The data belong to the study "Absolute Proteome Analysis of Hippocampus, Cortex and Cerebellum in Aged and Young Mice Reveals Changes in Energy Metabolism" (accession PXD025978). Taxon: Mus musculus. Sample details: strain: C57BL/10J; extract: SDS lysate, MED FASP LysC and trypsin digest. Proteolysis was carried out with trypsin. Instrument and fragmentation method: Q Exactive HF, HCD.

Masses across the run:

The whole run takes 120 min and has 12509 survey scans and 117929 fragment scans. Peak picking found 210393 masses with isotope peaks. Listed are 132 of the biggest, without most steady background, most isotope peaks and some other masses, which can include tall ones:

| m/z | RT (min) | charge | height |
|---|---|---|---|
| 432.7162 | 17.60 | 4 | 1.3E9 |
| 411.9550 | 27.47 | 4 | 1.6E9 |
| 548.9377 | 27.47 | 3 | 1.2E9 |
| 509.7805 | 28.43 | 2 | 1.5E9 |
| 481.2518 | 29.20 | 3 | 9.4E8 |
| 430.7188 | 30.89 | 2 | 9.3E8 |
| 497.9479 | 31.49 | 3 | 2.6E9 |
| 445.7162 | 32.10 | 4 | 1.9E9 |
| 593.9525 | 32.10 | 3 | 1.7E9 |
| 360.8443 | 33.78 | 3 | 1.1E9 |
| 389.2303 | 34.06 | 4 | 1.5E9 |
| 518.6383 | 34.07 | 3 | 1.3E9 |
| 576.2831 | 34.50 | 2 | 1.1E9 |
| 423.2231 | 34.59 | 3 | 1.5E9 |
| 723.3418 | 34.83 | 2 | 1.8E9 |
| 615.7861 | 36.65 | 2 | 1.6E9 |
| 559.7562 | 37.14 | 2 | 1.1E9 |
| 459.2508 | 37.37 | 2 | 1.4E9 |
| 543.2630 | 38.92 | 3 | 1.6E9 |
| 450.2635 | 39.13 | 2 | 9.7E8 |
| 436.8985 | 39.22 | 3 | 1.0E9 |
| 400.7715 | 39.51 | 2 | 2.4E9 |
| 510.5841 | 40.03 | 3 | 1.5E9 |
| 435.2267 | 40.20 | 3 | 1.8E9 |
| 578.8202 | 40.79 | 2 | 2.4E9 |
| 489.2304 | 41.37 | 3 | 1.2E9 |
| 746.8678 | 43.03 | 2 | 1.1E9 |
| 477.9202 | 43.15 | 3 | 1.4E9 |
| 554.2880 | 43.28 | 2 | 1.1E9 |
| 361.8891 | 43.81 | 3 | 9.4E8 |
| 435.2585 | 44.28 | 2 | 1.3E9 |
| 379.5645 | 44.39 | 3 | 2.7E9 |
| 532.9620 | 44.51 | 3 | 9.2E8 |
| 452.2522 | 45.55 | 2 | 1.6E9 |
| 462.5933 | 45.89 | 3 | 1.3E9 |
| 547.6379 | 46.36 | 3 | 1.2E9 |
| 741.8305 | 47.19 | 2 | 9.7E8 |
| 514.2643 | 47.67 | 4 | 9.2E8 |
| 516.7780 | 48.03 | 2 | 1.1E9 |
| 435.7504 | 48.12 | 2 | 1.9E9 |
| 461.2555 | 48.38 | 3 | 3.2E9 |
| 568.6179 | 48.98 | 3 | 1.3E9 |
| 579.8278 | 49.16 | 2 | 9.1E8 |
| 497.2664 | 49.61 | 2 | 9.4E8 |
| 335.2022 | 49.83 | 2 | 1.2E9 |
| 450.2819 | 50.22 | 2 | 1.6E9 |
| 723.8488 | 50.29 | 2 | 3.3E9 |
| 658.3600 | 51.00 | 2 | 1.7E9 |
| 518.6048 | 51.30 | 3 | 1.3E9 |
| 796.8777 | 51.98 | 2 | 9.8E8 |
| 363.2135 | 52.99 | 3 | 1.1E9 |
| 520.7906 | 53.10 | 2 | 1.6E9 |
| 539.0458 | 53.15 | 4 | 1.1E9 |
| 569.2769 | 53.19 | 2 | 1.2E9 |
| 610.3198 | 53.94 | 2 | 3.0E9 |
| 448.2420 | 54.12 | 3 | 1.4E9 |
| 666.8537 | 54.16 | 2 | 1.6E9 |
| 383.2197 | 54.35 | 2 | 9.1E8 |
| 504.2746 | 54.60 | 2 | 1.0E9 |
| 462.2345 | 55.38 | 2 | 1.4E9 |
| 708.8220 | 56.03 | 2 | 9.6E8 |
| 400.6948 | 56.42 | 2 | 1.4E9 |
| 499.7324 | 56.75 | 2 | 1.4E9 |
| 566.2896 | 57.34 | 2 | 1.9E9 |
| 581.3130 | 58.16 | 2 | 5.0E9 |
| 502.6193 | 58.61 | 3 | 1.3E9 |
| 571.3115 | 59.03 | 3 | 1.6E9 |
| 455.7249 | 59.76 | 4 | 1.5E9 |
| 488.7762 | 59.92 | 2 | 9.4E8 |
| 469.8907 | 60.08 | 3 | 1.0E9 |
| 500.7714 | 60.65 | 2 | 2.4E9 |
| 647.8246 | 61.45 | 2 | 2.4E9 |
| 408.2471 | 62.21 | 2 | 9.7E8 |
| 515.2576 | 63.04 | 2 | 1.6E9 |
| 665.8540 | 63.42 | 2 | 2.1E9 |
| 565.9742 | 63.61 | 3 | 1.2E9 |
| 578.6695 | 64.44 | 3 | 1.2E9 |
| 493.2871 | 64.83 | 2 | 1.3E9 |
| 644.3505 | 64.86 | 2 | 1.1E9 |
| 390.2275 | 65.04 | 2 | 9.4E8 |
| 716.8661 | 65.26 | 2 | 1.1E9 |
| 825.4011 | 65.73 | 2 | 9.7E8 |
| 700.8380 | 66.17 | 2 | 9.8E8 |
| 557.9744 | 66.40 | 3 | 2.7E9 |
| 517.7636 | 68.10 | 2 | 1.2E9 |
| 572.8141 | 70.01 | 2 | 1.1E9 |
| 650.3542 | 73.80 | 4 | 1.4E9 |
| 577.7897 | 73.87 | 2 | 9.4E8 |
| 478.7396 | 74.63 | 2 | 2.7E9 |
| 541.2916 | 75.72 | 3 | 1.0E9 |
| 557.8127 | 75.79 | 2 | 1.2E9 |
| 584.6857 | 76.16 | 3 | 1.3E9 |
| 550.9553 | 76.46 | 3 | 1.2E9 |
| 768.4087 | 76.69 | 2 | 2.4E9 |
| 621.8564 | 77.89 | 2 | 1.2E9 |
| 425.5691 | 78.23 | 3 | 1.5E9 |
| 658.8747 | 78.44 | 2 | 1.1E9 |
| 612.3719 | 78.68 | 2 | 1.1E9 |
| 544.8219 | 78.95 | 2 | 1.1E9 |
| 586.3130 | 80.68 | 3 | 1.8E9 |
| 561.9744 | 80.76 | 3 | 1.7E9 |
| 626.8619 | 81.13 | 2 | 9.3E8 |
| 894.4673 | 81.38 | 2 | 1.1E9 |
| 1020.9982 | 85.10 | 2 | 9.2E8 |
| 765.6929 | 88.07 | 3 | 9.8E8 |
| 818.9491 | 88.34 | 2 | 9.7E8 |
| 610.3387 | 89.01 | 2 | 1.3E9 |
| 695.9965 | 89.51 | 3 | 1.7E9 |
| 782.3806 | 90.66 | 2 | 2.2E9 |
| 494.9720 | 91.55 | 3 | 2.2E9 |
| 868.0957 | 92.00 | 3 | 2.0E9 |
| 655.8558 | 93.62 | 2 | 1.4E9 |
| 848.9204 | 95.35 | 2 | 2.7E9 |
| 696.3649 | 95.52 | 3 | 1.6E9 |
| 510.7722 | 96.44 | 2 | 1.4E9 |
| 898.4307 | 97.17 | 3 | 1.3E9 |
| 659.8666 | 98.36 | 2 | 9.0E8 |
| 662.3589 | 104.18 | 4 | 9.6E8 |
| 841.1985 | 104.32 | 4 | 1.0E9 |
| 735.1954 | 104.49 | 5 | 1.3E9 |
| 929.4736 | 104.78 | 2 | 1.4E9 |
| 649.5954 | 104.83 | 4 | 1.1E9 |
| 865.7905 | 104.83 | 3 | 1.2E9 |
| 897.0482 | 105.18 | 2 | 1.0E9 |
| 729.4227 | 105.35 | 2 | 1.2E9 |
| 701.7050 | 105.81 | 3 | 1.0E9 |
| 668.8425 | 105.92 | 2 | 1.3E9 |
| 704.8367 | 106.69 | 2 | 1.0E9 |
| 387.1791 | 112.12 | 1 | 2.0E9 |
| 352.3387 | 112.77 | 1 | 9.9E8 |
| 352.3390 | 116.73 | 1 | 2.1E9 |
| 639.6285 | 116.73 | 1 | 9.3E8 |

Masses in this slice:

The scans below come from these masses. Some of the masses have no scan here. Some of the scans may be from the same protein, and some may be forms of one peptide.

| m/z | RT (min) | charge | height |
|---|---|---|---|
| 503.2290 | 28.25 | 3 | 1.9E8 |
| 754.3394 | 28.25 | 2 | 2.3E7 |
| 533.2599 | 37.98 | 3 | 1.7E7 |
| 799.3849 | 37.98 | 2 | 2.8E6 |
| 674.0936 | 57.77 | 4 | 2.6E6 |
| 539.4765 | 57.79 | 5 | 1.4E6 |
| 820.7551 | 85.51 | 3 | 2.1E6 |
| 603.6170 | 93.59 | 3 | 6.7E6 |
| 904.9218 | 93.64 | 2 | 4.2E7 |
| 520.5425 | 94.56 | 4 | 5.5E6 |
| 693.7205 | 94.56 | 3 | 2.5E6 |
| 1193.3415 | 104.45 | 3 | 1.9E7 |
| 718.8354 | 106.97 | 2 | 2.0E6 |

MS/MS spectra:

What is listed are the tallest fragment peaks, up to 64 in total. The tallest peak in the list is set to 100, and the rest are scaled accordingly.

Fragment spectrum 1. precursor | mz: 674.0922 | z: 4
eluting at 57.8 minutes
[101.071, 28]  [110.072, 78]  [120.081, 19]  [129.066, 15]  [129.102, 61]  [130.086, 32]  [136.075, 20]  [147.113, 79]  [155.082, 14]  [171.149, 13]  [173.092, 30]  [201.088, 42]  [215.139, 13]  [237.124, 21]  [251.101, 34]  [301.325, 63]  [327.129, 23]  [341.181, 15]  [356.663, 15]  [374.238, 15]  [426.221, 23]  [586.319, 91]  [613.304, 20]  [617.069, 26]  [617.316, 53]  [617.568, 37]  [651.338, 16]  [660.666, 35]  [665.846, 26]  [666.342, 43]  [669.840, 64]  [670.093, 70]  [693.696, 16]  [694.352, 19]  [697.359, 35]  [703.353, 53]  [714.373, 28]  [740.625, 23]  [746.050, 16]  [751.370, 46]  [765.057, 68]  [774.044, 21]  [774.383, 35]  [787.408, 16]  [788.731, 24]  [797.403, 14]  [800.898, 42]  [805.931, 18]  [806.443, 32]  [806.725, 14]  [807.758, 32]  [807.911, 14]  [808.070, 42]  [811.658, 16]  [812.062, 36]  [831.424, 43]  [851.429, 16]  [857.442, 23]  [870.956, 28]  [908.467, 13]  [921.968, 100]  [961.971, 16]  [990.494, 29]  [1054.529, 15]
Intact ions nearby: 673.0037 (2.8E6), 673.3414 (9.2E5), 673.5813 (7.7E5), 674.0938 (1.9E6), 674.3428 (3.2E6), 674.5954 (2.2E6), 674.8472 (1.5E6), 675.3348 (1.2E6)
Possible sequences:
1) LDHYRAALRSCSQVLEHQPDNIK [very likely]
Protein: Peptidyl-prolyl cis-trans isomerase FKBP8 (Fkbp8, O35465)
Fragment matches: 101.071 [immonium Q], 110.072 [immonium H], 129.102 [y1-H2O+], 130.086 [y1-NH3+], 136.075 [immonium Y], 147.113 [y1+], 327.129 [int(PDN)], 374.238 [y3+], 426.221 [y7++], 586.319 [y5+], 617.069 [y21++++], 617.316 [y21++++ iso1], 617.568 [y21++++ iso2], 660.666 [b17+++], 669.840 [parent-NH3++++], 670.093 [parent-NH3++++ iso1], 697.359 [y6-NH3+], 703.353 [b18+++], 714.373 [y6+], 751.370 [b13++], 774.044 [b20+++], 774.383 [b20+++ iso1], 800.898 [b14++], 812.062 [b21+++], 851.429 [y7+], 857.442 [b15++], 921.968 [b16++], 990.494 [b17++], 1054.529 [b18++]

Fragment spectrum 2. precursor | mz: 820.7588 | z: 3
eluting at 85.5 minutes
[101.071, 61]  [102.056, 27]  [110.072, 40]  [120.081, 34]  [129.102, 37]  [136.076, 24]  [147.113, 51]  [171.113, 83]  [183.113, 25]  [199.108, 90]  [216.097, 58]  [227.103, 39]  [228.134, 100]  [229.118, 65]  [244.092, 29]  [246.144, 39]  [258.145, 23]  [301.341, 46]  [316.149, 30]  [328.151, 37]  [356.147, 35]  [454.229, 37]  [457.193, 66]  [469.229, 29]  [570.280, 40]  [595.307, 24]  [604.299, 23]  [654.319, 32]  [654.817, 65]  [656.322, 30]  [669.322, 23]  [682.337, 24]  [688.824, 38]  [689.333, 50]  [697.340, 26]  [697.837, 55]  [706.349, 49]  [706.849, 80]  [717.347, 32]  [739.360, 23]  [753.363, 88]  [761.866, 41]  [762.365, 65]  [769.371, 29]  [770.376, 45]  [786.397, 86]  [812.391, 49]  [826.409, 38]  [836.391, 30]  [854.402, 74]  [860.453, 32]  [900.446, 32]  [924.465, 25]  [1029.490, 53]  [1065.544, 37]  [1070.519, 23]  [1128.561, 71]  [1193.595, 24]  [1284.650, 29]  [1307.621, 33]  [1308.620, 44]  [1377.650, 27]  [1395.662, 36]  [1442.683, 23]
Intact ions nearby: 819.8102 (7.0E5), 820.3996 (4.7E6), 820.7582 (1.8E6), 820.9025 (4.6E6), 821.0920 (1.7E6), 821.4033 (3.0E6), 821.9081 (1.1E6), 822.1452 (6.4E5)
Possible sequences: no confident match
Several fragments fit a peptide of similar m/z: TPEELFHPLGADSQV, charge 2, m/z 820.40; its peaks: 199.108 [b2+], 246.144 [y2+], 328.151 [b3+], 457.193 [b4+], 570.280 [b5+], 717.347 [b6+], 786.397 [y8+], 854.402 [b7+], 1070.519 [y10+], 1307.621 [b12+]

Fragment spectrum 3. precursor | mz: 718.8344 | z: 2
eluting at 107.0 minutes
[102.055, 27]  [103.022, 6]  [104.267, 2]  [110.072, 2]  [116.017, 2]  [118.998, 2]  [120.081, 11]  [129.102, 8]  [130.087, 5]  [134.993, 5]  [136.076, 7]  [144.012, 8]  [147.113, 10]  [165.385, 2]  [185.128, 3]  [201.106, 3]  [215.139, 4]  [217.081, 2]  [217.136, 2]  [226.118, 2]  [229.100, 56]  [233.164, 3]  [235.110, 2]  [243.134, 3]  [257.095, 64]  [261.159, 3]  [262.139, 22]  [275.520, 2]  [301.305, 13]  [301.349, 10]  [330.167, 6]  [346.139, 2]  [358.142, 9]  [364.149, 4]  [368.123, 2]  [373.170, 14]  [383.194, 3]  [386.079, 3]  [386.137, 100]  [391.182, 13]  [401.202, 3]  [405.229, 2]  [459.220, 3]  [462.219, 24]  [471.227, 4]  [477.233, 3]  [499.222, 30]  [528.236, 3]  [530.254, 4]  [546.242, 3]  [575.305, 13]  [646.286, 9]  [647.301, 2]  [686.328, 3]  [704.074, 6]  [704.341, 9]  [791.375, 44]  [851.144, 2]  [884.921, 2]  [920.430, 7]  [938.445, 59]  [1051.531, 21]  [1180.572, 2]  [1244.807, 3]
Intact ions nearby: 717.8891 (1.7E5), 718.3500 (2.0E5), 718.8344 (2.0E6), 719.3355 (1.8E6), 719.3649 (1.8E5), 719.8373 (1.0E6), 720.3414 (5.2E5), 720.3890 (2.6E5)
Possible sequences: not identified

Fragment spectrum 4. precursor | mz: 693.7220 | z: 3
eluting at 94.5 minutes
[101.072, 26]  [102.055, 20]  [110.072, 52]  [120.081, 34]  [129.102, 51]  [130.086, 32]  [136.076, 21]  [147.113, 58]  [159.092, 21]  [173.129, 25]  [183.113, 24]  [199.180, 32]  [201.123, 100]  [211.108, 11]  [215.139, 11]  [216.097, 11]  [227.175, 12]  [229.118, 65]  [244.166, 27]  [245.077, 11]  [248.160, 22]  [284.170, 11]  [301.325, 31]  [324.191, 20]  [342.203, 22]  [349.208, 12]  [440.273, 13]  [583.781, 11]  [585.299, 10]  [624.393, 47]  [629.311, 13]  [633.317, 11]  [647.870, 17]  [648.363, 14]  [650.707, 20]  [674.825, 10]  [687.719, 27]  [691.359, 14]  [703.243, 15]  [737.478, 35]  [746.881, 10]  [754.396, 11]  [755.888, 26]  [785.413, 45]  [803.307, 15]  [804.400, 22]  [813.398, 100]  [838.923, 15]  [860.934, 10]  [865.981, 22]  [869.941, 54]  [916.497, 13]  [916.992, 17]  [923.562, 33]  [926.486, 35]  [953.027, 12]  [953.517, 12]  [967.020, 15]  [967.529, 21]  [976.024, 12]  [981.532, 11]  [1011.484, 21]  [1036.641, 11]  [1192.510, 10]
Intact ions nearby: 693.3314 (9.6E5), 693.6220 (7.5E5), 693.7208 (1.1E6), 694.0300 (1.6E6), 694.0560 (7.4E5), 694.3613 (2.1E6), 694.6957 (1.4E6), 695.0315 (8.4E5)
Possible sequences:
1) ERGITIDISLWK[+42.0470]FETTK [long shot]
Protein: Elongation factor 1-alpha 2 (Eef1a2, P62631), if the peptide is right
Fragment matches: 102.055 [a1+], 120.081 [immonium F], 129.102 [y1-H2O+], 130.086 [y1-NH3+], 147.113 [y1+], 159.092 [immonium W], 248.160 [y2+], 342.203 [int(IDI)], 349.208 [y3+], 647.870 [y10++], 650.707 [y16+++], 687.719 [parent-H2O+++], 785.413 [b7+], 865.981 [b14++], 916.497 [b15++], 916.992 [b15++ iso1], 967.020 [b16++], 967.529 [b9-H2O+], 981.532 [y7+]

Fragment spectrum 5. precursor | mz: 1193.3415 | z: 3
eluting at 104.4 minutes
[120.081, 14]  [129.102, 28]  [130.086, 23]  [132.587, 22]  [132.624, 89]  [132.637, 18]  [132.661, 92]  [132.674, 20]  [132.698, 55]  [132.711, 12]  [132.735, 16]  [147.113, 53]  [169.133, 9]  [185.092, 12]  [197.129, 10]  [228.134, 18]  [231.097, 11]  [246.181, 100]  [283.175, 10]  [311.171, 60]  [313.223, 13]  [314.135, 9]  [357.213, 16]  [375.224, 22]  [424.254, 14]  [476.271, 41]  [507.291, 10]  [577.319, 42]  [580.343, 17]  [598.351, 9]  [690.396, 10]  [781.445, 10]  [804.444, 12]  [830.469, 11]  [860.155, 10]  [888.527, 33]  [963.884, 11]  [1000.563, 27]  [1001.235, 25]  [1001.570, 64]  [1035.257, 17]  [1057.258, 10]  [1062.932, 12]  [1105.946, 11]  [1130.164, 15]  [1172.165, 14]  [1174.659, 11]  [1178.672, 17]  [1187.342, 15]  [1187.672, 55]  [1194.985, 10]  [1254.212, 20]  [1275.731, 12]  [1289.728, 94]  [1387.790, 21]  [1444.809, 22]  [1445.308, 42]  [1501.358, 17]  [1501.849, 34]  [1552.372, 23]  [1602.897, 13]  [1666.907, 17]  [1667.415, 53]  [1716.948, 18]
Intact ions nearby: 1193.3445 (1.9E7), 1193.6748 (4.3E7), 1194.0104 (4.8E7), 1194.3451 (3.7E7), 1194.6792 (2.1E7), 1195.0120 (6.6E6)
Possible sequences:
1) IGGIGTVPVGRVETGILRPGMVVTFAPVNITTEVK [very likely]
Protein: Elongation factor 1-alpha 2 (Eef1a2, P62631)
Fragment matches: 120.081 [immonium F], 129.102 [y1-H2O+], 130.086 [y1-NH3+], 147.113 [y1+], 169.133 [int(VP-CO)], 197.129 [int(VP)], 228.134 [b3+], 231.097 [int(ET)], 246.181 [y2+], 311.171 [int(PVN)], 357.213 [y3-H2O+], 375.224 [y3+], 424.254 [int(PVNI)], 476.271 [y4+], 577.319 [y5+], 580.343 [b7-H2O+], 598.351 [b7+], 690.396 [y6+], 804.444 [y7+], 888.527 [b18++], 1000.563 [y9+], 1172.165 [y22++], 1187.342 [parent-H2O+++], 1187.672 [parent-NH3+++], 1254.212 [b25++], 1289.728 [b26++], 1387.790 [b28++], 1444.809 [b29++], 1445.308 [b29++ iso1], 1501.358 [b30++], 1501.849 [b30++ iso1], 1666.907 [b33++], 1667.415 [b33++ iso1]

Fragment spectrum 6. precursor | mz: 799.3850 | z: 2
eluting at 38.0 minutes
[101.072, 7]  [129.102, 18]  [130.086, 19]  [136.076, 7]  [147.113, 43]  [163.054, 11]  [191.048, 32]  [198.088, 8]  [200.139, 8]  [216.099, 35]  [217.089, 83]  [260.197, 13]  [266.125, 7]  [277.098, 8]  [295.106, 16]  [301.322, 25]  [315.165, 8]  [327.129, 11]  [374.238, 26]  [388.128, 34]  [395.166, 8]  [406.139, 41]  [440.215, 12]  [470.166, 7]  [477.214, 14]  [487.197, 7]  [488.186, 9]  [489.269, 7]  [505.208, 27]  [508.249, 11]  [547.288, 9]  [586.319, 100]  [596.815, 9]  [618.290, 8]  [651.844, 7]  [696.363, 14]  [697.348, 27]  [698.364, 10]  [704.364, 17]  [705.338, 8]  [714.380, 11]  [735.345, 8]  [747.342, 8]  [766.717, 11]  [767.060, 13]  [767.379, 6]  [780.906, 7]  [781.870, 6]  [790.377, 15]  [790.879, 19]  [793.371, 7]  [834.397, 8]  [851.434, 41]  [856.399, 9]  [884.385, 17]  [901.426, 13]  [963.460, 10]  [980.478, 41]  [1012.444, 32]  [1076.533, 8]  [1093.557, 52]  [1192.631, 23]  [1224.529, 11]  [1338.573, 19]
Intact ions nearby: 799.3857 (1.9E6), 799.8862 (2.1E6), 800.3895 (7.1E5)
Compared with scan 1, the neutral mass is about 1095.58 Da lighter. Shared peaks include scan 1's y1+, y3+, y5+, y6+ and y7+.
Possible sequences:
1) SCSQVLEHQPDNIK [near certain]
Protein: Peptidyl-prolyl cis-trans isomerase FKBP8 (Fkbp8, O35465)
Fragment matches: 101.072 [immonium Q], 129.102 [y1-H2O+], 130.086 [y1-NH3+], 147.113 [y1+], 163.054 [a2+], 191.048 [b2+], 198.088 [int(SQ-H2O)], 216.099 [int(SQ)], 260.197 [y2+], 266.125 [int(HQ)], 315.165 [int(SQV)], 327.129 [int(PDN)], 374.238 [y3+], 388.128 [b4-H2O+], 395.166 [int(EHQ)], 406.139 [b4+], 440.215 [int(PDNI)], 477.214 [a5+], 487.197 [b5-H2O+], 488.186 [b5-NH3+], 489.269 [y4+], 505.208 [b5+], 508.249 [int(LEHQ)], 547.288 [y9++], 586.319 [y5+], 596.815 [y10++], 618.290 [b6+], 651.844 [y11-H2O++], 696.363 [y6-H2O+], 697.348 [y6-NH3+], 704.364 [y12++], 714.380 [y6+], 747.342 [b7+], 790.377 [parent-H2O++], 790.879 [parent-NH3++], 851.434 [y7+], 856.399 [a8+], 884.385 [b8+], 963.460 [y8-NH3+], 980.478 [y8+], 1012.444 [b9+], 1076.533 [y9-NH3+], 1093.557 [y9+], 1192.631 [y10+], 1224.529 [b11+], 1338.573 [b12+]

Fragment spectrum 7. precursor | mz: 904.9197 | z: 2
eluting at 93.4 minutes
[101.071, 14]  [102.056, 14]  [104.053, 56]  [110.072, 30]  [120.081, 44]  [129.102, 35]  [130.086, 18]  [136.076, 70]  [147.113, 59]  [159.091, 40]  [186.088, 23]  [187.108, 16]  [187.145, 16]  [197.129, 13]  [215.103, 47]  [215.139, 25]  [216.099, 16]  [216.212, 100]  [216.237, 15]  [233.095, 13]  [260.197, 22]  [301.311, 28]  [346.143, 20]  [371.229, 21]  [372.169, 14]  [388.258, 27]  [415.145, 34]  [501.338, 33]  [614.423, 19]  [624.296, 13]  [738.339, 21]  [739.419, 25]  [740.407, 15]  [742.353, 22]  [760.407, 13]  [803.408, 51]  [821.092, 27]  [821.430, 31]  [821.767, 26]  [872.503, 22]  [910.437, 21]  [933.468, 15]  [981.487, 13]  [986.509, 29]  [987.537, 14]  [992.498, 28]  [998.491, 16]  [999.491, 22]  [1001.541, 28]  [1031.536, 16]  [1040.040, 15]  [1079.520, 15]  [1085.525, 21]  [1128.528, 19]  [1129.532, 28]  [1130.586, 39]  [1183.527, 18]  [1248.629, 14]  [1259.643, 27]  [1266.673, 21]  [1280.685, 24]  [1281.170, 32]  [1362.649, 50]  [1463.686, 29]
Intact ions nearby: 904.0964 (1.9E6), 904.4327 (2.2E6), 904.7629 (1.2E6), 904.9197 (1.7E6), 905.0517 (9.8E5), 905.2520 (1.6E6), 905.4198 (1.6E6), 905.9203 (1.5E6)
Possible sequences:
1) VDMTCEEEEELLQLK [near certain]
Protein: Peptidyl-prolyl cis-trans isomerase FKBP8 (Fkbp8, O35465)
Fragment matches: 101.071 [immonium Q], 102.056 [immonium E], 104.053 [immonium M], 129.102 [y1-H2O+], 130.086 [y1-NH3+], 147.113 [y1+], 187.108 [a2+], 215.103 [b2+], 260.197 [y2+], 346.143 [b3+], 371.229 [y3-NH3+], 388.258 [y3+], 501.338 [y4+], 614.423 [y5+], 872.503 [y7+], 1001.541 [y8+], 1130.586 [y9+], 1259.643 [y10+], 1362.649 [y11+], 1463.686 [y12+]
Further peaks fit a co-eluting peptide: AYHEQLSVAEITNACFEPANQM[+15.9949]VK, charge 3, m/z 903.76; its peaks: 372.169 [b3+], 742.353 [b6+], 803.408 [y7+], 999.491 [b9+], 1079.520 [y9+], 1128.528 [b10+]

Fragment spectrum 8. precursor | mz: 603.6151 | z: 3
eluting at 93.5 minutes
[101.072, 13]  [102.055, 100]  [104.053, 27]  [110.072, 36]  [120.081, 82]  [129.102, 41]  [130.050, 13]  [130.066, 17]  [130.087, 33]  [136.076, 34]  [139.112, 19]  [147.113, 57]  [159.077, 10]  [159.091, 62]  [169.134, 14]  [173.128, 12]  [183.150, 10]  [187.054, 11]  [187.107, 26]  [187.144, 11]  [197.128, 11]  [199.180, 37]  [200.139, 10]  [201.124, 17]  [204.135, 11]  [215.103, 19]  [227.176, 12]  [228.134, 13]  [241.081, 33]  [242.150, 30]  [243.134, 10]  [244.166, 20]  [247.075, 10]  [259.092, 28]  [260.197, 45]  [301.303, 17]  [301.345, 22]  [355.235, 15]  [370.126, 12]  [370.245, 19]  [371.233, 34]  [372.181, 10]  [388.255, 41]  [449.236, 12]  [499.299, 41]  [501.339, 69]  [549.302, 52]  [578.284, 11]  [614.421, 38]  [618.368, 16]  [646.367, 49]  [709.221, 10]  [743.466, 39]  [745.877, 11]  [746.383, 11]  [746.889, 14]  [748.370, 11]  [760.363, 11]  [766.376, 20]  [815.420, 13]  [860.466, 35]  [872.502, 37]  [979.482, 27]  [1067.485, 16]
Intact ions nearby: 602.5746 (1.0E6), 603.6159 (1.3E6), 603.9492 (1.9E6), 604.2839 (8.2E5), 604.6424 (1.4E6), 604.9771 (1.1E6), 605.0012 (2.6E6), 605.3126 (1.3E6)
Same neutral mass as scan 7, in a different charge state and at about the same time. Recurring here: scan 7's b2+, y1+, y2+, y3+, y4+, y5+ and y7+.
Possible sequences:
1) VDMTCEEEEELLQLK [near certain]
Protein: Peptidyl-prolyl cis-trans isomerase FKBP8 (Fkbp8, O35465)
Fragment matches: 101.072 [immonium Q], 102.055 [immonium E], 104.053 [immonium M], 129.102 [y1-H2O+], 130.087 [y1-NH3+], 147.113 [y1+], 187.107 [a2+], 215.103 [b2+], 260.197 [y2+], 355.235 [int(LLQ)], 370.245 [y3-H2O+], 371.233 [y3-NH3+], 388.255 [y3+], 501.339 [y4+], 614.421 [y5+], 743.466 [y6+], 872.502 [y7+]

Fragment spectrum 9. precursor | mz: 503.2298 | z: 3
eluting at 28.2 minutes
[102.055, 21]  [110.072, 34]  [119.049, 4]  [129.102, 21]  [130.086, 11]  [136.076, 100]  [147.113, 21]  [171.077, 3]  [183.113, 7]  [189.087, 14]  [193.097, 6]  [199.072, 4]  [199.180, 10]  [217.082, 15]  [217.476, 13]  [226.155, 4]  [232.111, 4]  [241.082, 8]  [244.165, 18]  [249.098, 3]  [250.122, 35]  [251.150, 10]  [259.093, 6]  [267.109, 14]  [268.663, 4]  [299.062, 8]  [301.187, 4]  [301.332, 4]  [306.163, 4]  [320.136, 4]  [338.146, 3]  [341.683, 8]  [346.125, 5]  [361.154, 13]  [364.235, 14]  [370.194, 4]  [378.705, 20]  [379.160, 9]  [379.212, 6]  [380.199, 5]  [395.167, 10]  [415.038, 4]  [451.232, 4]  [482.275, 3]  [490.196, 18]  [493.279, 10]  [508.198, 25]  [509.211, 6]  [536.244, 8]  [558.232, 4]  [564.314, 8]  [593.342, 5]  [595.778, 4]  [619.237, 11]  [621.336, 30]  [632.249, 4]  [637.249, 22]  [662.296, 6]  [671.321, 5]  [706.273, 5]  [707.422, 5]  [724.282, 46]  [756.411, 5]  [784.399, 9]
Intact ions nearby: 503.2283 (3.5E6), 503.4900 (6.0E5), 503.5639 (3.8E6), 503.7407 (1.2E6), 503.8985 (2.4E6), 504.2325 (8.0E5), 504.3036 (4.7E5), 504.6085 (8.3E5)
Possible sequences:
1) IIHEAGYSEEECK [near certain]
Protein: Guanine nucleotide-binding protein G(i) subunit alpha-1 (Gnai1, B2RSH2)
Fragment matches: 102.055 [immonium E], 110.072 [immonium H], 129.102 [y1-H2O+], 130.086 [y1-NH3+], 136.076 [immonium Y], 147.113 [y1+], 189.087 [int(SE-CO)], 199.072 [int(SE-H2O)], 199.180 [a2+], 217.082 [int(SE)], 232.111 [y2-H2O+], 241.082 [int(EE-H2O)], 249.098 [int(HE-H2O)], 250.122 [y2+], 251.150 [int(IH)], 259.093 [int(EE)], 267.109 [int(HE)], 320.136 [int(HEA-H2O)], 338.146 [int(HEA)], 346.125 [int(SEE)], 361.154 [y3-H2O+], 364.235 [b3+], 379.160 [int(AGYS)], 395.167 [int(HEAG)], 451.232 [int(IHEA)], 490.196 [y4-H2O+], 493.279 [b4+], 564.314 [b5+], 593.342 [a6+], 619.237 [y5-H2O+], 621.336 [b6+], 632.249 [y11-H2O++], 637.249 [y5+], 706.273 [y6-H2O+], 724.282 [y6+], 784.399 [b7+]

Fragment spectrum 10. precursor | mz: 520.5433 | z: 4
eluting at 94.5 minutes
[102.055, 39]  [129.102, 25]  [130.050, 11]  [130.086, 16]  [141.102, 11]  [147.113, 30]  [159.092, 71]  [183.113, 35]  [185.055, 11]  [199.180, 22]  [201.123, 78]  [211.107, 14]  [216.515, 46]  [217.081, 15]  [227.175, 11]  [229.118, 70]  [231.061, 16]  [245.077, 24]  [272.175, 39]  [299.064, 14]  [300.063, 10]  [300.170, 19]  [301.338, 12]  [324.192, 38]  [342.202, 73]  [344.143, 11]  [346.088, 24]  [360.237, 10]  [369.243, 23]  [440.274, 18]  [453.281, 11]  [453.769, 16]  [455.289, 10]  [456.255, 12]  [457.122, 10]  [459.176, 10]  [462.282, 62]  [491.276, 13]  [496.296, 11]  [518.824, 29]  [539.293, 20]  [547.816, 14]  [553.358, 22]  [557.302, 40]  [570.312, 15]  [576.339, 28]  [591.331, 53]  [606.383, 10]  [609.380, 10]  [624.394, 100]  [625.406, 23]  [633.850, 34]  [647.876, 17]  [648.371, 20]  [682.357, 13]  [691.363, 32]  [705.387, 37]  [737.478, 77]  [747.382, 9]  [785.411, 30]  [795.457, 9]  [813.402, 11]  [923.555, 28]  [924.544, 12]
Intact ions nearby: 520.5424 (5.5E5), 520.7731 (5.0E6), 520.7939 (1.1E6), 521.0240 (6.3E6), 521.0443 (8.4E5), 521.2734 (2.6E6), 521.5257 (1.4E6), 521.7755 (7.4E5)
Possible sequences:
1) ERGITIDISLWK[+42.0470]FETTK [likely]
Protein: Elongation factor 1-alpha 2 (Eef1a2, P62631), if the peptide is right
Fragment matches: 102.055 [a1+], 129.102 [y1-H2O+], 130.086 [y1-NH3+], 147.113 [y1+], 159.092 [immonium W], 342.202 [int(IDI)], 456.255 [b4+], 491.276 [y7++], 539.293 [b5-H2O+], 547.816 [y8++], 557.302 [b5+], 591.331 [y9++], 633.850 [b11-H2O++], 647.876 [y10++], 705.387 [y11++], 785.411 [b7+], 795.457 [y6+]

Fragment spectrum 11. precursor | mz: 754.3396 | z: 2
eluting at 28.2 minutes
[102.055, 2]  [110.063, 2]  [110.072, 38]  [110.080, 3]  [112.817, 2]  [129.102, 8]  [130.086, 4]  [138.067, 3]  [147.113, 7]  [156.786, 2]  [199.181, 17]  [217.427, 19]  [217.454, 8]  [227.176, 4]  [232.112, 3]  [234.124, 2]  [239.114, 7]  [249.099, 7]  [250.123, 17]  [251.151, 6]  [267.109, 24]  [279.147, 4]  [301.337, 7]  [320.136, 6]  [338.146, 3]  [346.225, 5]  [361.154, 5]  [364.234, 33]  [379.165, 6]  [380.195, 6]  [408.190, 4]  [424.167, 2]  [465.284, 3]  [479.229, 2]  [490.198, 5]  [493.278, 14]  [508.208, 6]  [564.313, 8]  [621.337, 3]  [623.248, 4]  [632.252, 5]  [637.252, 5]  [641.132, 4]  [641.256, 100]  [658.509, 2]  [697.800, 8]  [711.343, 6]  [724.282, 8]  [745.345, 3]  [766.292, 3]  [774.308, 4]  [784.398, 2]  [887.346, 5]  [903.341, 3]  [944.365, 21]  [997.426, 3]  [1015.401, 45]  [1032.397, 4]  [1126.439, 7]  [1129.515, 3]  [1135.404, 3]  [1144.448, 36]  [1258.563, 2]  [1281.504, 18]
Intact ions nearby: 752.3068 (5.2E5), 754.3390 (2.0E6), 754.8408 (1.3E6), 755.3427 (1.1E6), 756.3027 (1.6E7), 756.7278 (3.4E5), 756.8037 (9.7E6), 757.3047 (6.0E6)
Same neutral mass as scan 9, at another charge and at about the same time. Recurring here: scan 9's b4+, b5+, b6+, b7+, y1+, y2+, y5+ and y6+.
Possible sequences:
1) IIHEAGYSEEECK [near certain]
Protein: Guanine nucleotide-binding protein G(i) subunit alpha-1 (Gnai1, B2RSH2)
Fragment matches: 102.055 [immonium E], 110.072 [immonium H], 129.102 [y1-H2O+], 130.086 [y1-NH3+], 147.113 [y1+], 199.181 [a2+], 227.176 [b2+], 232.112 [y2-H2O+], 239.114 [int(HE-CO)], 249.099 [int(HE-H2O)], 250.123 [y2+], 251.151 [int(IH)], 267.109 [int(HE)], 320.136 [int(HEA-H2O)], 338.146 [int(HEA)], 346.225 [b3-H2O+], 361.154 [y3-H2O+], 364.234 [b3+], 379.165 [y3+], 380.195 [int(IHE)], 465.284 [a4+], 490.198 [y4-H2O+], 493.278 [b4+], 508.208 [y4+], 564.313 [b5+], 621.337 [b6+], 632.252 [y11-H2O++], 637.252 [y5+], 641.256 [y11++], 697.800 [y12++], 724.282 [y6+], 784.398 [b7+], 887.346 [y7+], 944.365 [y8+], 1015.401 [y9+], 1126.439 [y10-H2O+], 1129.515 [b10+], 1144.448 [y10+], 1258.563 [b11+], 1281.504 [y11+]

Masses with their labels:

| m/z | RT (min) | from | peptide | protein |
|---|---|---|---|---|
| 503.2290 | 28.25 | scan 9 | IIHEAGYSEEECK | Gnai1 |
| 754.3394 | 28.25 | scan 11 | IIHEAGYSEEECK | Gnai1 |
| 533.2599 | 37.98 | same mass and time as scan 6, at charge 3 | SCSQVLEHQPDNIK | Fkbp8 |
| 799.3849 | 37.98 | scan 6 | SCSQVLEHQPDNIK | Fkbp8 |
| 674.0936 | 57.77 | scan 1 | LDHYRAALRSCSQVLEHQPDNIK | Fkbp8 |
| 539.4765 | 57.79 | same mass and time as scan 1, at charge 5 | LDHYRAALRSCSQVLEHQPDNIK | Fkbp8 |
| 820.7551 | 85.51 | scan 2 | unlabelled | - |
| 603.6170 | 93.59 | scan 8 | VDMTCEEEEELLQLK | Fkbp8 |
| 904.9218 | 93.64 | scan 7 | VDMTCEEEEELLQLK | Fkbp8 |
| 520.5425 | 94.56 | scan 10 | ERGITIDISLWK[+42.0470]FETTK (uncertain) | Eef1a2, if the peptide is right |
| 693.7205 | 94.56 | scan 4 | ERGITIDISLWK[+42.0470]FETTK (only a guess) | Eef1a2, if the peptide is right |
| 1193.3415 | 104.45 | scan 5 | IGGIGTVPVGRVETGILRPGMVVTFAPVNITTEVK | Eef1a2 |
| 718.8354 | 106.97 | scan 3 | unlabelled | - |

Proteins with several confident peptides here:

- Scans 1, 6, 7 and 8: 3 peptides of Peptidyl-prolyl cis-trans isomerase FKBP8 (Fkbp8, O35465). These scans cover residues 247-261 and 275-297 of its 402 residues.